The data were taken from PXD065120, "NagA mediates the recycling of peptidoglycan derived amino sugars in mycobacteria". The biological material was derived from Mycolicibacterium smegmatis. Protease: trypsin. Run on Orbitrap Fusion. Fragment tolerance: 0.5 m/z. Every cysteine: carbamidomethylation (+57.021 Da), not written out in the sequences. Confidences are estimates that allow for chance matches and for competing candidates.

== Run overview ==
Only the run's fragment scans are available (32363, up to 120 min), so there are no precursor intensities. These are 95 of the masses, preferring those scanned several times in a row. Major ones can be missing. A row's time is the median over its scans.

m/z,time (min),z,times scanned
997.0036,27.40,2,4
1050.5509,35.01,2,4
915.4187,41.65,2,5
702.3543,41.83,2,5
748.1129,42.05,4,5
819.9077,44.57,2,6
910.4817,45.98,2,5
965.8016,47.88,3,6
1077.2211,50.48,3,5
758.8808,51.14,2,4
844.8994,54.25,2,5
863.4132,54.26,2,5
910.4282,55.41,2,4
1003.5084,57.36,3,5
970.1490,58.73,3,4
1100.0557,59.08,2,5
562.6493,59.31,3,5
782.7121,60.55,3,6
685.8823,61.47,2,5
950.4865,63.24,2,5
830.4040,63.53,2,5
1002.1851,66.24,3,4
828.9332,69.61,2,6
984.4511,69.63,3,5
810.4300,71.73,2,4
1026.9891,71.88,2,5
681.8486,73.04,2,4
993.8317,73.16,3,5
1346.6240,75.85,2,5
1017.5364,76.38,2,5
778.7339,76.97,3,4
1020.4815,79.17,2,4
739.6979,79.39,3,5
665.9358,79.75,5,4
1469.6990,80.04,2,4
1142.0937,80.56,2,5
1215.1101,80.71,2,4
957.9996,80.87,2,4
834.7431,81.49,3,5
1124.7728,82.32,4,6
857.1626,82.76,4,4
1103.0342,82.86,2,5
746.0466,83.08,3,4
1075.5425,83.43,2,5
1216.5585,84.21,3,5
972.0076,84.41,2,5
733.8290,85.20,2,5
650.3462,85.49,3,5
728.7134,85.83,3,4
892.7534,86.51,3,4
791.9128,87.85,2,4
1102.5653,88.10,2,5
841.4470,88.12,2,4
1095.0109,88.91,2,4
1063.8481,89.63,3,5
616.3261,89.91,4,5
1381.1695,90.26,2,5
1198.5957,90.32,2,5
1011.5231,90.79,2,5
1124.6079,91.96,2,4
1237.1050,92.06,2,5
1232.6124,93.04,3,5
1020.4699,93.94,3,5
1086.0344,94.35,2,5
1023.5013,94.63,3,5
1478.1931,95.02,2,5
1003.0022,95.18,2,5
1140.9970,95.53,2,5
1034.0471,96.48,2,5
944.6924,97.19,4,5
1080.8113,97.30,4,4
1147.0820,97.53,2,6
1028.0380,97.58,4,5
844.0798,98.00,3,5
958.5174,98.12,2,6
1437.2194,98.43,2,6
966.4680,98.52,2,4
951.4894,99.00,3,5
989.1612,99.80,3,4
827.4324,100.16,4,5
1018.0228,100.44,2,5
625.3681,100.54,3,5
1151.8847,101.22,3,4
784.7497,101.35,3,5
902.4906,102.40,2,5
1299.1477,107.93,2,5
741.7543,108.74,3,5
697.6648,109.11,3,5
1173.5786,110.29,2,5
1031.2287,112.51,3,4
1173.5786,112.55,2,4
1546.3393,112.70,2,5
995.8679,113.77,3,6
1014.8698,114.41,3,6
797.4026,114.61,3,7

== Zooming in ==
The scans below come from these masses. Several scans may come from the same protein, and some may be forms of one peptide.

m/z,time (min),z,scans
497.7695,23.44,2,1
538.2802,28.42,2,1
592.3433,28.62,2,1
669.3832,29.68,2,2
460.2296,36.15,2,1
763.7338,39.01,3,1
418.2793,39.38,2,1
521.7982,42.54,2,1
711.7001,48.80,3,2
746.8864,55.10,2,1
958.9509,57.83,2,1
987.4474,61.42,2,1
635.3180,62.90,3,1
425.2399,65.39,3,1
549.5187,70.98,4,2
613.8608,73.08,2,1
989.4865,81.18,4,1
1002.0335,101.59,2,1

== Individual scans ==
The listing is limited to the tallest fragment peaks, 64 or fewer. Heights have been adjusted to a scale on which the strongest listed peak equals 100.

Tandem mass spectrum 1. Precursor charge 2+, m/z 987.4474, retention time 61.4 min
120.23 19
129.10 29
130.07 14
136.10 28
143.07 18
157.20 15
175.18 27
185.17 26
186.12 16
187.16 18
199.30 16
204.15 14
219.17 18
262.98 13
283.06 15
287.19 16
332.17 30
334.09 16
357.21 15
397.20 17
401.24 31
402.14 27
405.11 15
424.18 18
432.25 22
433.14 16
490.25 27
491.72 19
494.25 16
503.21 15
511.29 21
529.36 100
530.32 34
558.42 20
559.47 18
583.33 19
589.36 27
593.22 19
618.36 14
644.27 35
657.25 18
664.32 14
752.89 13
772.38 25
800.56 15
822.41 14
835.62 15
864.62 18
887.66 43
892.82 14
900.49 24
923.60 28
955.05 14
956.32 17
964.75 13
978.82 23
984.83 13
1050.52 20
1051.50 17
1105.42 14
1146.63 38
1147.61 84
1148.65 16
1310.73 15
Match: IAFADGSFDYDGADPERK
Match confidence: 99%
Interpreted peaks: 120.23 is imm(F); 129.10 is y1-H2O; 136.10 is imm(Y); 157.20 is a2; 185.17 is b2; 332.17 is b3; 432.25 is y3; 490.25 is a5; 511.29 is y4-H2O; 529.36 is y4; 530.32 is y4 M+1; 583.33 is y10^2; 644.27 is y5 or b7-H2O; 772.38 is y7; 887.66 is y8; 1050.52 is y9; 1051.50 is y9 M+1

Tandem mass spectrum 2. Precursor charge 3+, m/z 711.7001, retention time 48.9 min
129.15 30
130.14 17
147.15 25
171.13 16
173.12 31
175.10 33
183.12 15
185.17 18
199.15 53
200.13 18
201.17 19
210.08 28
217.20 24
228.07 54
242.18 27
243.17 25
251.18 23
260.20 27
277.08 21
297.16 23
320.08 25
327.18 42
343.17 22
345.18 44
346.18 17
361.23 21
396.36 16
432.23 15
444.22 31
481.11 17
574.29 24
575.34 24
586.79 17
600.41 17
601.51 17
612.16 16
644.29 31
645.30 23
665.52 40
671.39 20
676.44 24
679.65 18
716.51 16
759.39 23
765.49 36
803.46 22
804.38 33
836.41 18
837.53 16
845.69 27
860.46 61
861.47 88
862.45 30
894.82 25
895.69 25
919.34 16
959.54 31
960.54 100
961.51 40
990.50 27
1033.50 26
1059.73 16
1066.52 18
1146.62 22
Match: GSTVVCTVTGNGLKDPDTALK
Match confidence: 99%
Interpreted peaks: 147.15 is y1; 173.12 is b4^2; 228.07 is b3-H2O; 242.18 is y2-H2O; 260.20 is y2; 327.18 is b4-H2O; 345.18 is b4; 432.23 is y4; 444.22 is b5; 586.79 is y11^2; 644.29 is y6; 665.52 is y13^2; 759.39 is y7; 765.49 is y15^2; 804.38 is b8; 836.41 is y16-H2O^2; 845.69 is y16^2; 894.82 is y17^2

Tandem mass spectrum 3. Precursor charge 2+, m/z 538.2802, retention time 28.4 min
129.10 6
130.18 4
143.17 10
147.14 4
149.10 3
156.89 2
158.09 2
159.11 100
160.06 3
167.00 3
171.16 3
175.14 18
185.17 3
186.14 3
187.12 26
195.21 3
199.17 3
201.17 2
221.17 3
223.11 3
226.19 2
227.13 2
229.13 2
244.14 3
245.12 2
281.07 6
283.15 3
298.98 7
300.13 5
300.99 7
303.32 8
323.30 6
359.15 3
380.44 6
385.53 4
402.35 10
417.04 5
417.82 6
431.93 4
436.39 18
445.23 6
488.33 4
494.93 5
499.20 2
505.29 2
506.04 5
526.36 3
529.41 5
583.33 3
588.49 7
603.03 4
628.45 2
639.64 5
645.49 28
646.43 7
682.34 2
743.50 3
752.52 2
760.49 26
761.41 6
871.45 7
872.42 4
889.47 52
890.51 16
Match: SVEDGWVKR
Match confidence: 99%
Interpreted peaks: 159.11 is imm(W); 175.14 is y1; 187.12 is b2; 303.32 is y2; 402.35 is y3; 436.39 is y7-H2O^2; 488.33 is b5; 588.49 is y4; 628.45 is y5-NH3; 645.49 is y5; 760.49 is y6; 761.41 is y6 M+1; 871.45 is y7-H2O; 889.47 is y7; 890.51 is y7 M+1

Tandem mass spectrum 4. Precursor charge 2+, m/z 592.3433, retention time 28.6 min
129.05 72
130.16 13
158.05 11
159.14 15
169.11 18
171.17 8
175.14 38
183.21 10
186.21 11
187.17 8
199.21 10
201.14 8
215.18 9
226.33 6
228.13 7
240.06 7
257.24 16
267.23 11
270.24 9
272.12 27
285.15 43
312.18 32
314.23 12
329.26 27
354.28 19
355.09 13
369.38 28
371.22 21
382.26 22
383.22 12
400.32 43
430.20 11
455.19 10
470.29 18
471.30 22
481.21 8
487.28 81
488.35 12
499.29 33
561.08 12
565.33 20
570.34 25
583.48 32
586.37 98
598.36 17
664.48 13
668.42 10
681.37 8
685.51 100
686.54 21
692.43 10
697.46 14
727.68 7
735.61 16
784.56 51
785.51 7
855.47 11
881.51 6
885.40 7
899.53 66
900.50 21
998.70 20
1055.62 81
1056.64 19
Match: KGVDVVVGTPGR
Match confidence: 99%
Interpreted peaks: 158.05 is y1-NH3 or a2; 169.11 is b2-NH3; 175.14 is y1; 186.21 is b2; 215.18 is y2-NH3; 257.24 is a3; 267.23 is b3-H2O; 285.15 is b3; 312.18 is y3-NH3; 329.26 is y3; 382.26 is b4-H2O; 400.32 is b4; 430.20 is y4; 470.29 is y5-NH3; 471.30 is a5; 481.21 is b5-H2O; 487.28 is y5; 488.35 is y5 M+1; 499.29 is b5; 583.48 is precursor-H2O^2; 586.37 is y6; 598.36 is b6; 668.42 is y7-NH3; 685.51 is y7; 686.54 is y7 M+1; 697.46 is b7; 784.56 is y8; 785.51 is y8 M+1; 855.47 is b9; 881.51 is y9-H2O; 899.53 is y9; 900.50 is y9 M+1; 998.70 is y10; 1055.62 is y11; 1056.64 is y11 M+1

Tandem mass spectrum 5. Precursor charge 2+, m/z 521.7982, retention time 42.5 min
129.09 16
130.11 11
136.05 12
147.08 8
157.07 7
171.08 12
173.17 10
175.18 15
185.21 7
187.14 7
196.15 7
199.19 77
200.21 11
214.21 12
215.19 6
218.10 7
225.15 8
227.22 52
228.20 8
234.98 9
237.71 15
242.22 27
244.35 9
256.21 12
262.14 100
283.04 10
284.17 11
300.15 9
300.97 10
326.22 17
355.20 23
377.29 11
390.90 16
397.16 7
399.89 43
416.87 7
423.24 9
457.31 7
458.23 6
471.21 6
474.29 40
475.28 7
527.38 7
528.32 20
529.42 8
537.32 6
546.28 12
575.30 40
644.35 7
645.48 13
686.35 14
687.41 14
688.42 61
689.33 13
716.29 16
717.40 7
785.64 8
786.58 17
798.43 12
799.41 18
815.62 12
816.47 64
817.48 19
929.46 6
Match: ILQLTPDSR
Match confidence: 99%
Interpreted peaks: 157.07 is y1-H2O; 175.18 is y1; 199.19 is a2; 227.22 is b2; 237.71 is y4^2; 262.14 is y2; 355.20 is b3; 377.29 is y3; 399.89 is y7-H2O^2; 457.31 is y4-NH3; 474.29 is y4; 475.28 is y4 M+1; 575.30 is y5; 688.42 is y6; 689.33 is y6 M+1; 798.43 is y7-H2O; 799.41 is y7-NH3; 816.47 is y7; 817.48 is y7 M+1; 929.46 is y8

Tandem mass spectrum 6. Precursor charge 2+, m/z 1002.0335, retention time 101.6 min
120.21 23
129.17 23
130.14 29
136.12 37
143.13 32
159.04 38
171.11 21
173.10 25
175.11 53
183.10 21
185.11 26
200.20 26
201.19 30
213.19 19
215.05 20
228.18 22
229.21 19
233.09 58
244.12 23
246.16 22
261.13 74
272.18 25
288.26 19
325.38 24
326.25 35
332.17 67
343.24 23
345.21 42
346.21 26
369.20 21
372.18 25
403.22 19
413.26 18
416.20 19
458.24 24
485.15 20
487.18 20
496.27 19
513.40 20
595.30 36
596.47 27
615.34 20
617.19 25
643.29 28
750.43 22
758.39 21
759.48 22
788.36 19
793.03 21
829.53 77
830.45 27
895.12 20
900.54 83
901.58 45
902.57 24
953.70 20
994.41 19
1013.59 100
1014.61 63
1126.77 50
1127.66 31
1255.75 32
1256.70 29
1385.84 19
Match: FLAATDEEILAAYHLVAR
Match confidence: 99%
Interpreted peaks: 136.12 is imm(Y); 175.11 is y1; 228.18 is y2-H2O; 233.09 is a2; 246.16 is y2; 261.13 is b2; 332.17 is b3; 345.21 is y3; 403.22 is b4; 458.24 is y4; 595.30 is y5; 750.43 is y13^2; 758.39 is y6; 829.53 is y7; 830.45 is y7 M+1; 900.54 is y8; 901.58 is y8 M+1; 1013.59 is y9; 1014.61 is y9 M+1; 1126.77 is y10; 1127.66 is y10 M+1; 1255.75 is y11; 1256.70 is y11 M+1

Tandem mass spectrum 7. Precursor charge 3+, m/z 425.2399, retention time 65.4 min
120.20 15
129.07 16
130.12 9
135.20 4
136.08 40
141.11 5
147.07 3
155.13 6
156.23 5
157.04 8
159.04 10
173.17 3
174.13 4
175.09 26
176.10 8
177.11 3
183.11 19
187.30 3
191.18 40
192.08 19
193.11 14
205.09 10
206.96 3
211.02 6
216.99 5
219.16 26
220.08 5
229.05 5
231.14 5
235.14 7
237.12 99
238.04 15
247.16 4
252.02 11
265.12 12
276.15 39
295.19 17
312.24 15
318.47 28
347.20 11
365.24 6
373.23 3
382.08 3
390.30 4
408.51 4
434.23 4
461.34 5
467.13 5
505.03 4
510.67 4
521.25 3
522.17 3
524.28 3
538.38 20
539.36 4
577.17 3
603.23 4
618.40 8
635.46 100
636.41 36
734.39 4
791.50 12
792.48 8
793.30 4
Match: TYAFGVPLLHR
Match confidence: 99%
Interpreted peaks: 120.20 is imm(F); 136.08 is imm(Y); 175.09 is y1; 237.12 is a2; 247.16 is b2-H2O; 265.12 is b2; 295.19 is y2-NH3; 312.24 is y2; 318.47 is y5^2; 538.38 is y4; 539.36 is y4 M+1; 618.40 is y5-NH3; 635.46 is y5; 636.41 is y5 M+1; 734.39 is y6; 791.50 is y7; 792.48 is y7 M+1

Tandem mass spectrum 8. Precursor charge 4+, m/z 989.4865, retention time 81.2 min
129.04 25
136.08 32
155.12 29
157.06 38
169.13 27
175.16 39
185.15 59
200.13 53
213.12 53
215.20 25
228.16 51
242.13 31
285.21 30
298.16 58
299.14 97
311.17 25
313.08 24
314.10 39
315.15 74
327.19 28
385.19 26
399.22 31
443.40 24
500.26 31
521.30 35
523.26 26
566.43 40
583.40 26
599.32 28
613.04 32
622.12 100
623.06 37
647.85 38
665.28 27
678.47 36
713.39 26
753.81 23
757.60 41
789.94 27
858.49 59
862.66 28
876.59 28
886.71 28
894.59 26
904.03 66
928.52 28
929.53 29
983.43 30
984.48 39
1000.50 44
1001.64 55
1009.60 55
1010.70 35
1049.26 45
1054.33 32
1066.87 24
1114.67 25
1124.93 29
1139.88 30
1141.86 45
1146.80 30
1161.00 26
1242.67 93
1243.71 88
Match: ALNLGNPDPAETYSSSPHLYEDLDIPTDATGTVGKPAK
Match confidence: 90%
Interpreted peaks: 129.04 is y1-H2O; 136.08 is imm(Y); 157.06 is a2; 185.15 is b2; 200.13 is y2-H2O; 299.14 is b3; 315.15 is y3; 443.40 is y4; 500.26 is y5; 523.26 is y11^2; 583.40 is b6; 599.32 is y6; 678.47 is y14^2; 757.60 is y8; 858.49 is y9; 929.53 is y10; 983.43 is b19^2; 1054.33 is y30^3; 1124.93 is y32^3; 1242.67 is y13; 1243.71 is y13 M+1

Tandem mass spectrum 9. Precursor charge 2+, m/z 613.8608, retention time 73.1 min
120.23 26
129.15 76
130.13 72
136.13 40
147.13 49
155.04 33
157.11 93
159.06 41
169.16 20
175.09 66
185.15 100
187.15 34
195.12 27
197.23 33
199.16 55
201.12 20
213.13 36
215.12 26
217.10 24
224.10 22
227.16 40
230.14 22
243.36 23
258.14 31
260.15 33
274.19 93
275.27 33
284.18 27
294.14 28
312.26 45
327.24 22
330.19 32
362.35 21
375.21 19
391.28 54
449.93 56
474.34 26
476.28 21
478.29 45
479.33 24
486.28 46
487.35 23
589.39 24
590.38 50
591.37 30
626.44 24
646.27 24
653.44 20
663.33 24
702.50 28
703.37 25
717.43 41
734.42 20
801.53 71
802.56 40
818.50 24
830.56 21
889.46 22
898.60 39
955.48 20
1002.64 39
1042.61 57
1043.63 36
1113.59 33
Match: IASGPPLLSPFK
Match confidence: 99%
Interpreted peaks: 120.23 is imm(F); 129.15 is y1-H2O; 147.13 is y1; 157.11 is a2; 185.15 is b2; 294.14 is y2; 391.28 is y3; 449.93 is y8^2; 478.29 is y4; 801.53 is y7; 802.56 is y7 M+1; 818.50 is b9-H2O; 898.60 is y8; 955.48 is y9; 1042.61 is y10; 1043.63 is y10 M+1; 1113.59 is y11

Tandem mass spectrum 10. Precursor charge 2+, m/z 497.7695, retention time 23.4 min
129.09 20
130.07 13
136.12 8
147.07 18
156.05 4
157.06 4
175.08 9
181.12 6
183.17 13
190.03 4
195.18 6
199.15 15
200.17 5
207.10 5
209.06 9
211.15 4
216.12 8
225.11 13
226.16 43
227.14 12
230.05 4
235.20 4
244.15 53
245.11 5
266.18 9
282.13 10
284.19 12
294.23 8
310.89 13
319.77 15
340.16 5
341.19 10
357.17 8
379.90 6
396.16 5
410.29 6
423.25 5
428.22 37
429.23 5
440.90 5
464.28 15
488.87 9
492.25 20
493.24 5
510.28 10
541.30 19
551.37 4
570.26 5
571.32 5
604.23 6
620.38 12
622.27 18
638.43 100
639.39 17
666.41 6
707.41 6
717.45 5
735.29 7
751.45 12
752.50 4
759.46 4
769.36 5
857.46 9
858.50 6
Match: HSGGGPEILK
Match confidence: 99%
Interpreted peaks: 129.09 is y1-H2O; 147.07 is y1; 207.10 is b2-H2O; 225.11 is b2; 282.13 is b3; 396.16 is b5; 488.87 is precursor-H2O^2; 604.23 is b7-H2O; 622.27 is b7; 717.45 is b8-H2O; 735.29 is b8; 857.46 is y9; 858.50 is y9 M+1

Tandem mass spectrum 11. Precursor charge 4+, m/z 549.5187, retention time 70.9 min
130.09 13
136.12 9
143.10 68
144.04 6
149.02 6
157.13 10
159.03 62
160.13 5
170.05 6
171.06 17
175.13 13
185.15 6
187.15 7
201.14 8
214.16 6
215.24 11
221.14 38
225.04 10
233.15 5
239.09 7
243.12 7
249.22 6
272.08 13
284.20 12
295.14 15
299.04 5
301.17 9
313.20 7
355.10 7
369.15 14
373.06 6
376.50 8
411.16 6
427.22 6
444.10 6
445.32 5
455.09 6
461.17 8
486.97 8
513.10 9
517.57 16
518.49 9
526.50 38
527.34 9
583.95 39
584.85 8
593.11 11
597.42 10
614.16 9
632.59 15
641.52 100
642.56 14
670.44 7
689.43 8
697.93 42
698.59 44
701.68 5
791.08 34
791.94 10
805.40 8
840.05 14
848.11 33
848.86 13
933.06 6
Match: AVGSWNWIDDQTAHWRPR
Match confidence: 99%
Interpreted peaks: 143.10 is a2; 157.13 is y1-H2O; 159.03 is imm(W); 171.06 is b2; 175.13 is y1; 272.08 is y2; 376.50 is y5^2; 411.16 is y3-NH3; 526.50 is y8^2; 583.95 is y9^2; 614.16 is y4; 641.52 is y10^2; 697.93 is y11^2; 791.08 is y12^2; 805.40 is y6-NH3; 848.11 is y13^2

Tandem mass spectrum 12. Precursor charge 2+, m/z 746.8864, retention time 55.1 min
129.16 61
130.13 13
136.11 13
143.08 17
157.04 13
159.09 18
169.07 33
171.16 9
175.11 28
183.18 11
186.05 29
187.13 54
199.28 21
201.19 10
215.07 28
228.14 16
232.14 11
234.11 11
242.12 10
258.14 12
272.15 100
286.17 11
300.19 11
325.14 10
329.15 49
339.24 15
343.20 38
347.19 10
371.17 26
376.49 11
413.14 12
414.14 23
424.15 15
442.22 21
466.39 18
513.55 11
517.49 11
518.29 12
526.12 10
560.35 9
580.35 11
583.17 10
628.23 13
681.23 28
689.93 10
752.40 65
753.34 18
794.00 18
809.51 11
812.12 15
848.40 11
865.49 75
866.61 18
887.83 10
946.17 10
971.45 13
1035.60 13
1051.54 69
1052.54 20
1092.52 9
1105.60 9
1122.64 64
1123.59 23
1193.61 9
Match: DVGVAWIATNHPGR
Match confidence: 99%
Interpreted peaks: 157.04 is y1-H2O; 159.09 is imm(W); 175.11 is y1; 187.13 is a2; 215.07 is b2; 232.14 is y2; 272.15 is b3; 329.15 is y3; 343.20 is a4; 371.17 is b4; 414.14 is a5; 442.22 is b5; 466.39 is y4; 580.35 is y5; 628.23 is b6; 681.23 is y6; 752.40 is y7; 753.34 is y7 M+1; 848.40 is y8-NH3; 865.49 is y8; 866.61 is y8 M+1; 1051.54 is y9; 1052.54 is y9 M+1; 1105.60 is y10-NH3; 1122.64 is y10; 1123.59 is y10 M+1

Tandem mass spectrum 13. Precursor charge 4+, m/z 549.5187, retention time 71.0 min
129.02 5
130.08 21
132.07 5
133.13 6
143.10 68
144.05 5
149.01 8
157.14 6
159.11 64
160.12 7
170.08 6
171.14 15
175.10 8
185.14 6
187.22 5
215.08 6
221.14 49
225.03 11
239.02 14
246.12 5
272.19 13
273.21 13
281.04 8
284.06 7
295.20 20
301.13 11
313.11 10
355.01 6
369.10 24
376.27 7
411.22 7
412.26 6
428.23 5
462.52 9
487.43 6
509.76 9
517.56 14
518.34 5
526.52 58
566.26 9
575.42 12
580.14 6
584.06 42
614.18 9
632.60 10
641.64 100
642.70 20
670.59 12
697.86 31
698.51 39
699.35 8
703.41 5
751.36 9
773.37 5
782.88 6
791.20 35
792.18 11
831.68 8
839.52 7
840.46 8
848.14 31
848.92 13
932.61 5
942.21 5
The same precursor as scan 11 and at about the same time. Shared peaks include that scan's y2, y4, y5^2, y8^2, y9^2, y10^2, y11^2 and y13^2.
Match: AVGSWNWIDDQTAHWRPR
Match confidence: 99%
Interpreted peaks: 143.10 is a2; 157.14 is y1-H2O; 159.11 is imm(W); 171.14 is b2; 175.10 is y1; 272.19 is y2; 376.27 is y5^2; 411.22 is y3-NH3; 428.23 is y3; 462.52 is y7^2; 526.52 is y8^2; 584.06 is y9^2; 614.18 is y4; 641.64 is y10^2; 697.86 is y11^2; 751.36 is y5; 791.20 is y12^2 or b14^2; 848.14 is y13^2

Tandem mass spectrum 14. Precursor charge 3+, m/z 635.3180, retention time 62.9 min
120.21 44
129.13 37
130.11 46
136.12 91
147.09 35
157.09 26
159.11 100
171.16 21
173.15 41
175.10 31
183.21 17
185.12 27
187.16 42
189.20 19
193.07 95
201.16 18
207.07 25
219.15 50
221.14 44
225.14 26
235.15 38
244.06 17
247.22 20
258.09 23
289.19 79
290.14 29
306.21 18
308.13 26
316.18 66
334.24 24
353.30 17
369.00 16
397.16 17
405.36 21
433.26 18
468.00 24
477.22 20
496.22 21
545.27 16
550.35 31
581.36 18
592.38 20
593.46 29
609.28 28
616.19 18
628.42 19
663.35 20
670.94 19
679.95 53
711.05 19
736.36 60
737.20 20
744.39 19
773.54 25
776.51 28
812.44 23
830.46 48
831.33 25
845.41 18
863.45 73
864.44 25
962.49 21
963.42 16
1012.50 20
Match: VSFVIGDSHVSIADDNTK
Match confidence: 99%
Interpreted peaks: 120.21 is imm(F); 129.13 is y1-H2O; 147.09 is y1; 159.11 is a2; 187.16 is b2; 306.21 is a3; 316.18 is b3-H2O; 334.24 is b3; 433.26 is b4; 477.22 is y4; 550.35 is y10^2; 592.38 is y5; 663.35 is y6; 679.95 is y13^2; 736.36 is y14^2; 776.51 is y7; 845.41 is y8-H2O; 863.45 is y8; 864.44 is y8 M+1; 962.49 is y9; 963.42 is y9 M+1

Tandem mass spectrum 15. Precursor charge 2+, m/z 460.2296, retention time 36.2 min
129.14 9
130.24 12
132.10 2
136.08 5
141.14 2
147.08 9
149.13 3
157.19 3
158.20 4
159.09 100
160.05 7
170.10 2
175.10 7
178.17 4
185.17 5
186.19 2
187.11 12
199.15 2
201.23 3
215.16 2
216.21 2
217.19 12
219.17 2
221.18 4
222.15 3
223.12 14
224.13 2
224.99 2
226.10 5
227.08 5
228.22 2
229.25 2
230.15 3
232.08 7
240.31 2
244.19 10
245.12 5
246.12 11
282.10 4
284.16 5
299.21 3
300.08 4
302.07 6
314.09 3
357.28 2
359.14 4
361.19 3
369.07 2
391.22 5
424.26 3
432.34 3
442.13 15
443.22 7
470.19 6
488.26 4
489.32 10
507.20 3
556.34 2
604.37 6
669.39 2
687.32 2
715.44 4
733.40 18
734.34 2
Against scan 3, this peptide measures about 156.10 Da lighter. The peaks in common include scan 3's b2 and b5. Moved by the same mass: scan 3's y2 to 147.08 (y1 here), y3 to 246.12 (y2 here), y4 to 432.34 (y3 here), y5 to 489.32 (y4 here), y6 to 604.37 (y5 here).
Match: SVEDGWVK
Match confidence: 99%
Interpreted peaks: 129.14 is y1-H2O; 147.08 is y1; 187.11 is b2; 246.12 is y2; 432.34 is y3; 470.19 is b5-H2O; 488.26 is b5; 489.32 is y4; 604.37 is y5; 715.44 is y6-H2O; 733.40 is y6; 734.34 is y6 M+1

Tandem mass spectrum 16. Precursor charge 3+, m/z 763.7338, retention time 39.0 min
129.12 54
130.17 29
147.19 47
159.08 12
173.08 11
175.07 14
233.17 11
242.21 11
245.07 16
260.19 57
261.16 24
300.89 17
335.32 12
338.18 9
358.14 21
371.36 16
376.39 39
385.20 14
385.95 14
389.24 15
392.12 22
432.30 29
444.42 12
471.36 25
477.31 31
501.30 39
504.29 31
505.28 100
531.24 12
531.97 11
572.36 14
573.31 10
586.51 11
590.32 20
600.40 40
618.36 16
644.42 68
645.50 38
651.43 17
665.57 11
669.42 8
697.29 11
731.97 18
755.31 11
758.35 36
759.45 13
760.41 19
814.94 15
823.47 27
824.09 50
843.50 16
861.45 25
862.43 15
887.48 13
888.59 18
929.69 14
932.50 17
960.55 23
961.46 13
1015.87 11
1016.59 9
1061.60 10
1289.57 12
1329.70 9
Compared with scan 2, the neutral mass is about 156.10 Da heavier. The peaks in common include that scan's y1, y2, y4, y6, y7, y11^2 and y13^2. Shifted by that mass: scan 2's b4 to 501.30 (b5 here), b5 to 600.40 (b6 here), b8 to 960.55 (b9 here).
Match: RGSTVVCTVTGNGLKDPDTALK
Match confidence: 99%
Interpreted peaks: 129.12 is a1 or y1-H2O; 147.19 is y1; 242.21 is y2-H2O; 260.19 is y2; 300.89 is b6^2; 385.20 is b4-NH3; 432.30 is y4; 477.31 is y14^3; 501.30 is b5; 531.24 is b10^2; 572.36 is a6; 586.51 is y11^2; 600.40 is b6; 644.42 is y6; 665.57 is y13^2; 759.45 is y7; 760.41 is b7; 823.47 is b16^2; 843.50 is b8-H2O; 861.45 is b8; 862.43 is b8 M+1; 887.48 is y8; 929.69 is b18^2; 932.50 is a9; 960.55 is b9; 961.46 is b9 M+1; 1015.87 is b20^2; 1061.60 is b10; 1289.57 is b13; 1329.70 is y13

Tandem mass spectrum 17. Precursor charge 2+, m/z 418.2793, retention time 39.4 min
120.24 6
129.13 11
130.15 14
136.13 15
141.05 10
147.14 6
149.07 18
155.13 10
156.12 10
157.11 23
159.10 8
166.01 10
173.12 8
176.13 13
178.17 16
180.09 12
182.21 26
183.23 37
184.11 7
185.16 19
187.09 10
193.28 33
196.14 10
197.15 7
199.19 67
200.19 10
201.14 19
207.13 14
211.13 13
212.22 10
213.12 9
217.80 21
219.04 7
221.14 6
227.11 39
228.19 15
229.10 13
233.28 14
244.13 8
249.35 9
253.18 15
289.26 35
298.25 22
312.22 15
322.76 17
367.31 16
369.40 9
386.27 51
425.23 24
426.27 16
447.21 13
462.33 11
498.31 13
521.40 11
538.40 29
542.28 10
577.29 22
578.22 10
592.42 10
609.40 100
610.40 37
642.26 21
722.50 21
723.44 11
Match: LLALLHR
Match confidence: 99%
Interpreted peaks: 157.11 is y1-H2O; 199.19 is a2; 227.11 is b2; 298.25 is b3; 312.22 is y2; 425.23 is y3; 538.40 is y4; 592.42 is y5-NH3; 609.40 is y5; 610.40 is y5 M+1; 722.50 is y6; 723.44 is y6 M+1

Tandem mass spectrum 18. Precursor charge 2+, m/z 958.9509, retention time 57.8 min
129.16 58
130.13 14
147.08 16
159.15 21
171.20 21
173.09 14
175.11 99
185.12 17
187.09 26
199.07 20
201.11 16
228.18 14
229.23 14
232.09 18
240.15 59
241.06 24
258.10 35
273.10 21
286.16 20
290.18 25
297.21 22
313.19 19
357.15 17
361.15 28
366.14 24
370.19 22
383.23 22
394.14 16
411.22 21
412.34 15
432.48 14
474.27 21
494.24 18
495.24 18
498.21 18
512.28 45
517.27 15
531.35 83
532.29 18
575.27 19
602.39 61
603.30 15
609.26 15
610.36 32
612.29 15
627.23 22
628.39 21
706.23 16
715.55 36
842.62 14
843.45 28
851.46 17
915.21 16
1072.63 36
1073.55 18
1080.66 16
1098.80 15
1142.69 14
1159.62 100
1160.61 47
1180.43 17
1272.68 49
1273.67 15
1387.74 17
Match: EQGNTDLSNDQLAGLADR
Match confidence: 99%
Interpreted peaks: 175.11 is y1; 240.15 is b2-H2O; 258.10 is b2; 273.10 is y2-NH3; 290.18 is y2; 297.21 is b3-H2O; 361.15 is y3; 411.22 is b4-H2O; 474.27 is y4; 512.28 is b5-H2O; 531.35 is y5; 532.29 is y5 M+1; 602.39 is y6; 603.30 is y6 M+1; 627.23 is b6-H2O; 715.55 is y7; 843.45 is y8; 1072.63 is y10; 1073.55 is y10 M+1; 1159.62 is y11; 1160.61 is y11 M+1; 1272.68 is y12; 1273.67 is y12 M+1; 1387.74 is y13

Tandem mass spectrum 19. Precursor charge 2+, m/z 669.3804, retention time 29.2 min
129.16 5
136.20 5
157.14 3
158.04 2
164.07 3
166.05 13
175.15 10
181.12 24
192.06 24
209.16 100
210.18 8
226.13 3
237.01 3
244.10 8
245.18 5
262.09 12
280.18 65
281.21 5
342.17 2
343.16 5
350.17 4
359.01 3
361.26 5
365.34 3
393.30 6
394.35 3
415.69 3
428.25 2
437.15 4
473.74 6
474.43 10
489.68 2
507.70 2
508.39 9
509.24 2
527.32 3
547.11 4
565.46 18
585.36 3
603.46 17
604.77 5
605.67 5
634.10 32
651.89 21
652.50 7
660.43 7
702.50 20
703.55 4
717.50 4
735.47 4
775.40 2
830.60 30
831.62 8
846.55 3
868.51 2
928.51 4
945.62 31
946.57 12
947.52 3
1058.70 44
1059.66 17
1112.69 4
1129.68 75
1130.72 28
Match: AHALDKVELVSR
Match confidence: 99%
Interpreted peaks: 157.14 is y1-H2O; 175.15 is y1; 181.12 is a2; 209.16 is b2; 262.09 is y2 or b3-H2O; 280.18 is b3; 361.26 is y3; 365.34 is a4; 393.30 is b4; 474.43 is y4; 508.39 is b5; 509.24 is b5 M+1; 565.46 is y10^2; 585.36 is y5-H2O; 603.46 is y5; 634.10 is y11^2; 660.43 is precursor-H2O^2; 702.50 is y6; 703.55 is y6 M+1; 717.50 is b7-H2O; 735.47 is b7; 830.60 is y7; 831.62 is y7 M+1; 846.55 is b8-H2O; 928.51 is y8-NH3; 945.62 is y8; 946.57 is y8 M+1; 1058.70 is y9; 1112.69 is y10-NH3; 1129.68 is y10; 1130.72 is y10 M+1

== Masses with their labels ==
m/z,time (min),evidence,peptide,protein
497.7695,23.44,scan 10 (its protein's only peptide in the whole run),HSGGGPEILK,Long-chain-fatty-acid--CoA ligase FadD13 (A0QP81) (rests on one peptide)
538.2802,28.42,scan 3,SVEDGWVKR,thrC
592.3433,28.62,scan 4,KGVDVVVGTPGR,rhlE
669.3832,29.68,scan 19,AHALDKVELVSR,rhlE
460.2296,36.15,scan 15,SVEDGWVK,thrC
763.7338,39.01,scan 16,RGSTVVCTVTGNGLKDPDTALK,thrC
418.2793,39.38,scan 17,LLALLHR,glpQ1
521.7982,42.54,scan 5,ILQLTPDSR,rhlE
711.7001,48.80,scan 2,GSTVVCTVTGNGLKDPDTALK,thrC
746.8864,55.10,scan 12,DVGVAWIATNHPGR,glpQ1
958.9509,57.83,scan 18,EQGNTDLSNDQLAGLADR,Thioredoxin-like fold domain-containing protein (I7G3A8)
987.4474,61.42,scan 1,IAFADGSFDYDGADPERK,ctaC
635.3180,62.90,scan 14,VSFVIGDSHVSIADDNTK,ErfK/YbiS/YcfS/YnhG family protein (A0QS24)
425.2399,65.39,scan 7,TYAFGVPLLHR,rhlE
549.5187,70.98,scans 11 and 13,AVGSWNWIDDQTAHWRPR,ErfK/YbiS/YcfS/YnhG family protein (A0QS24)
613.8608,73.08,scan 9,IASGPPLLSPFK,Mycothiol-dependent maleylpyruvate isomerase metal-binding domain-containing protein (A0QQC2)
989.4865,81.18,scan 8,ALNLGNPDPAETYSSSPHLYEDLDIPTDATGTVGKPAK,rhlE
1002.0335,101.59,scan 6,FLAATDEEILAAYHLVAR,thrC

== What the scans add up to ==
- Scans 2, 3, 6, 15 and 16: 5 peptides of Threonine synthase (thrC, A0R220). These scans cover residues 272-289 and 309-338 of its 360 residues.
- Scans 4, 5, 7, 8 and 19: 5 peptides of RNA helicase (rhlE, I7G5C3). These scans cover residues 69-79, 146-157, 195-203, 251-262 and 387-424 of its 514 residues.
- Scans 11, 13 and 14: 2 peptides of ErfK/YbiS/YcfS/YnhG family protein (MSMEG_1322, A0QS24). These scans cover residues 199-216 and 248-265 of its 420 residues.
- Scans 12 and 17: 2 peptides of Glycerophosphoryl diester phosphodiesterase (glpQ1, I7GFR9). These scans cover residues 148-154 and 253-266 of its 281 residues.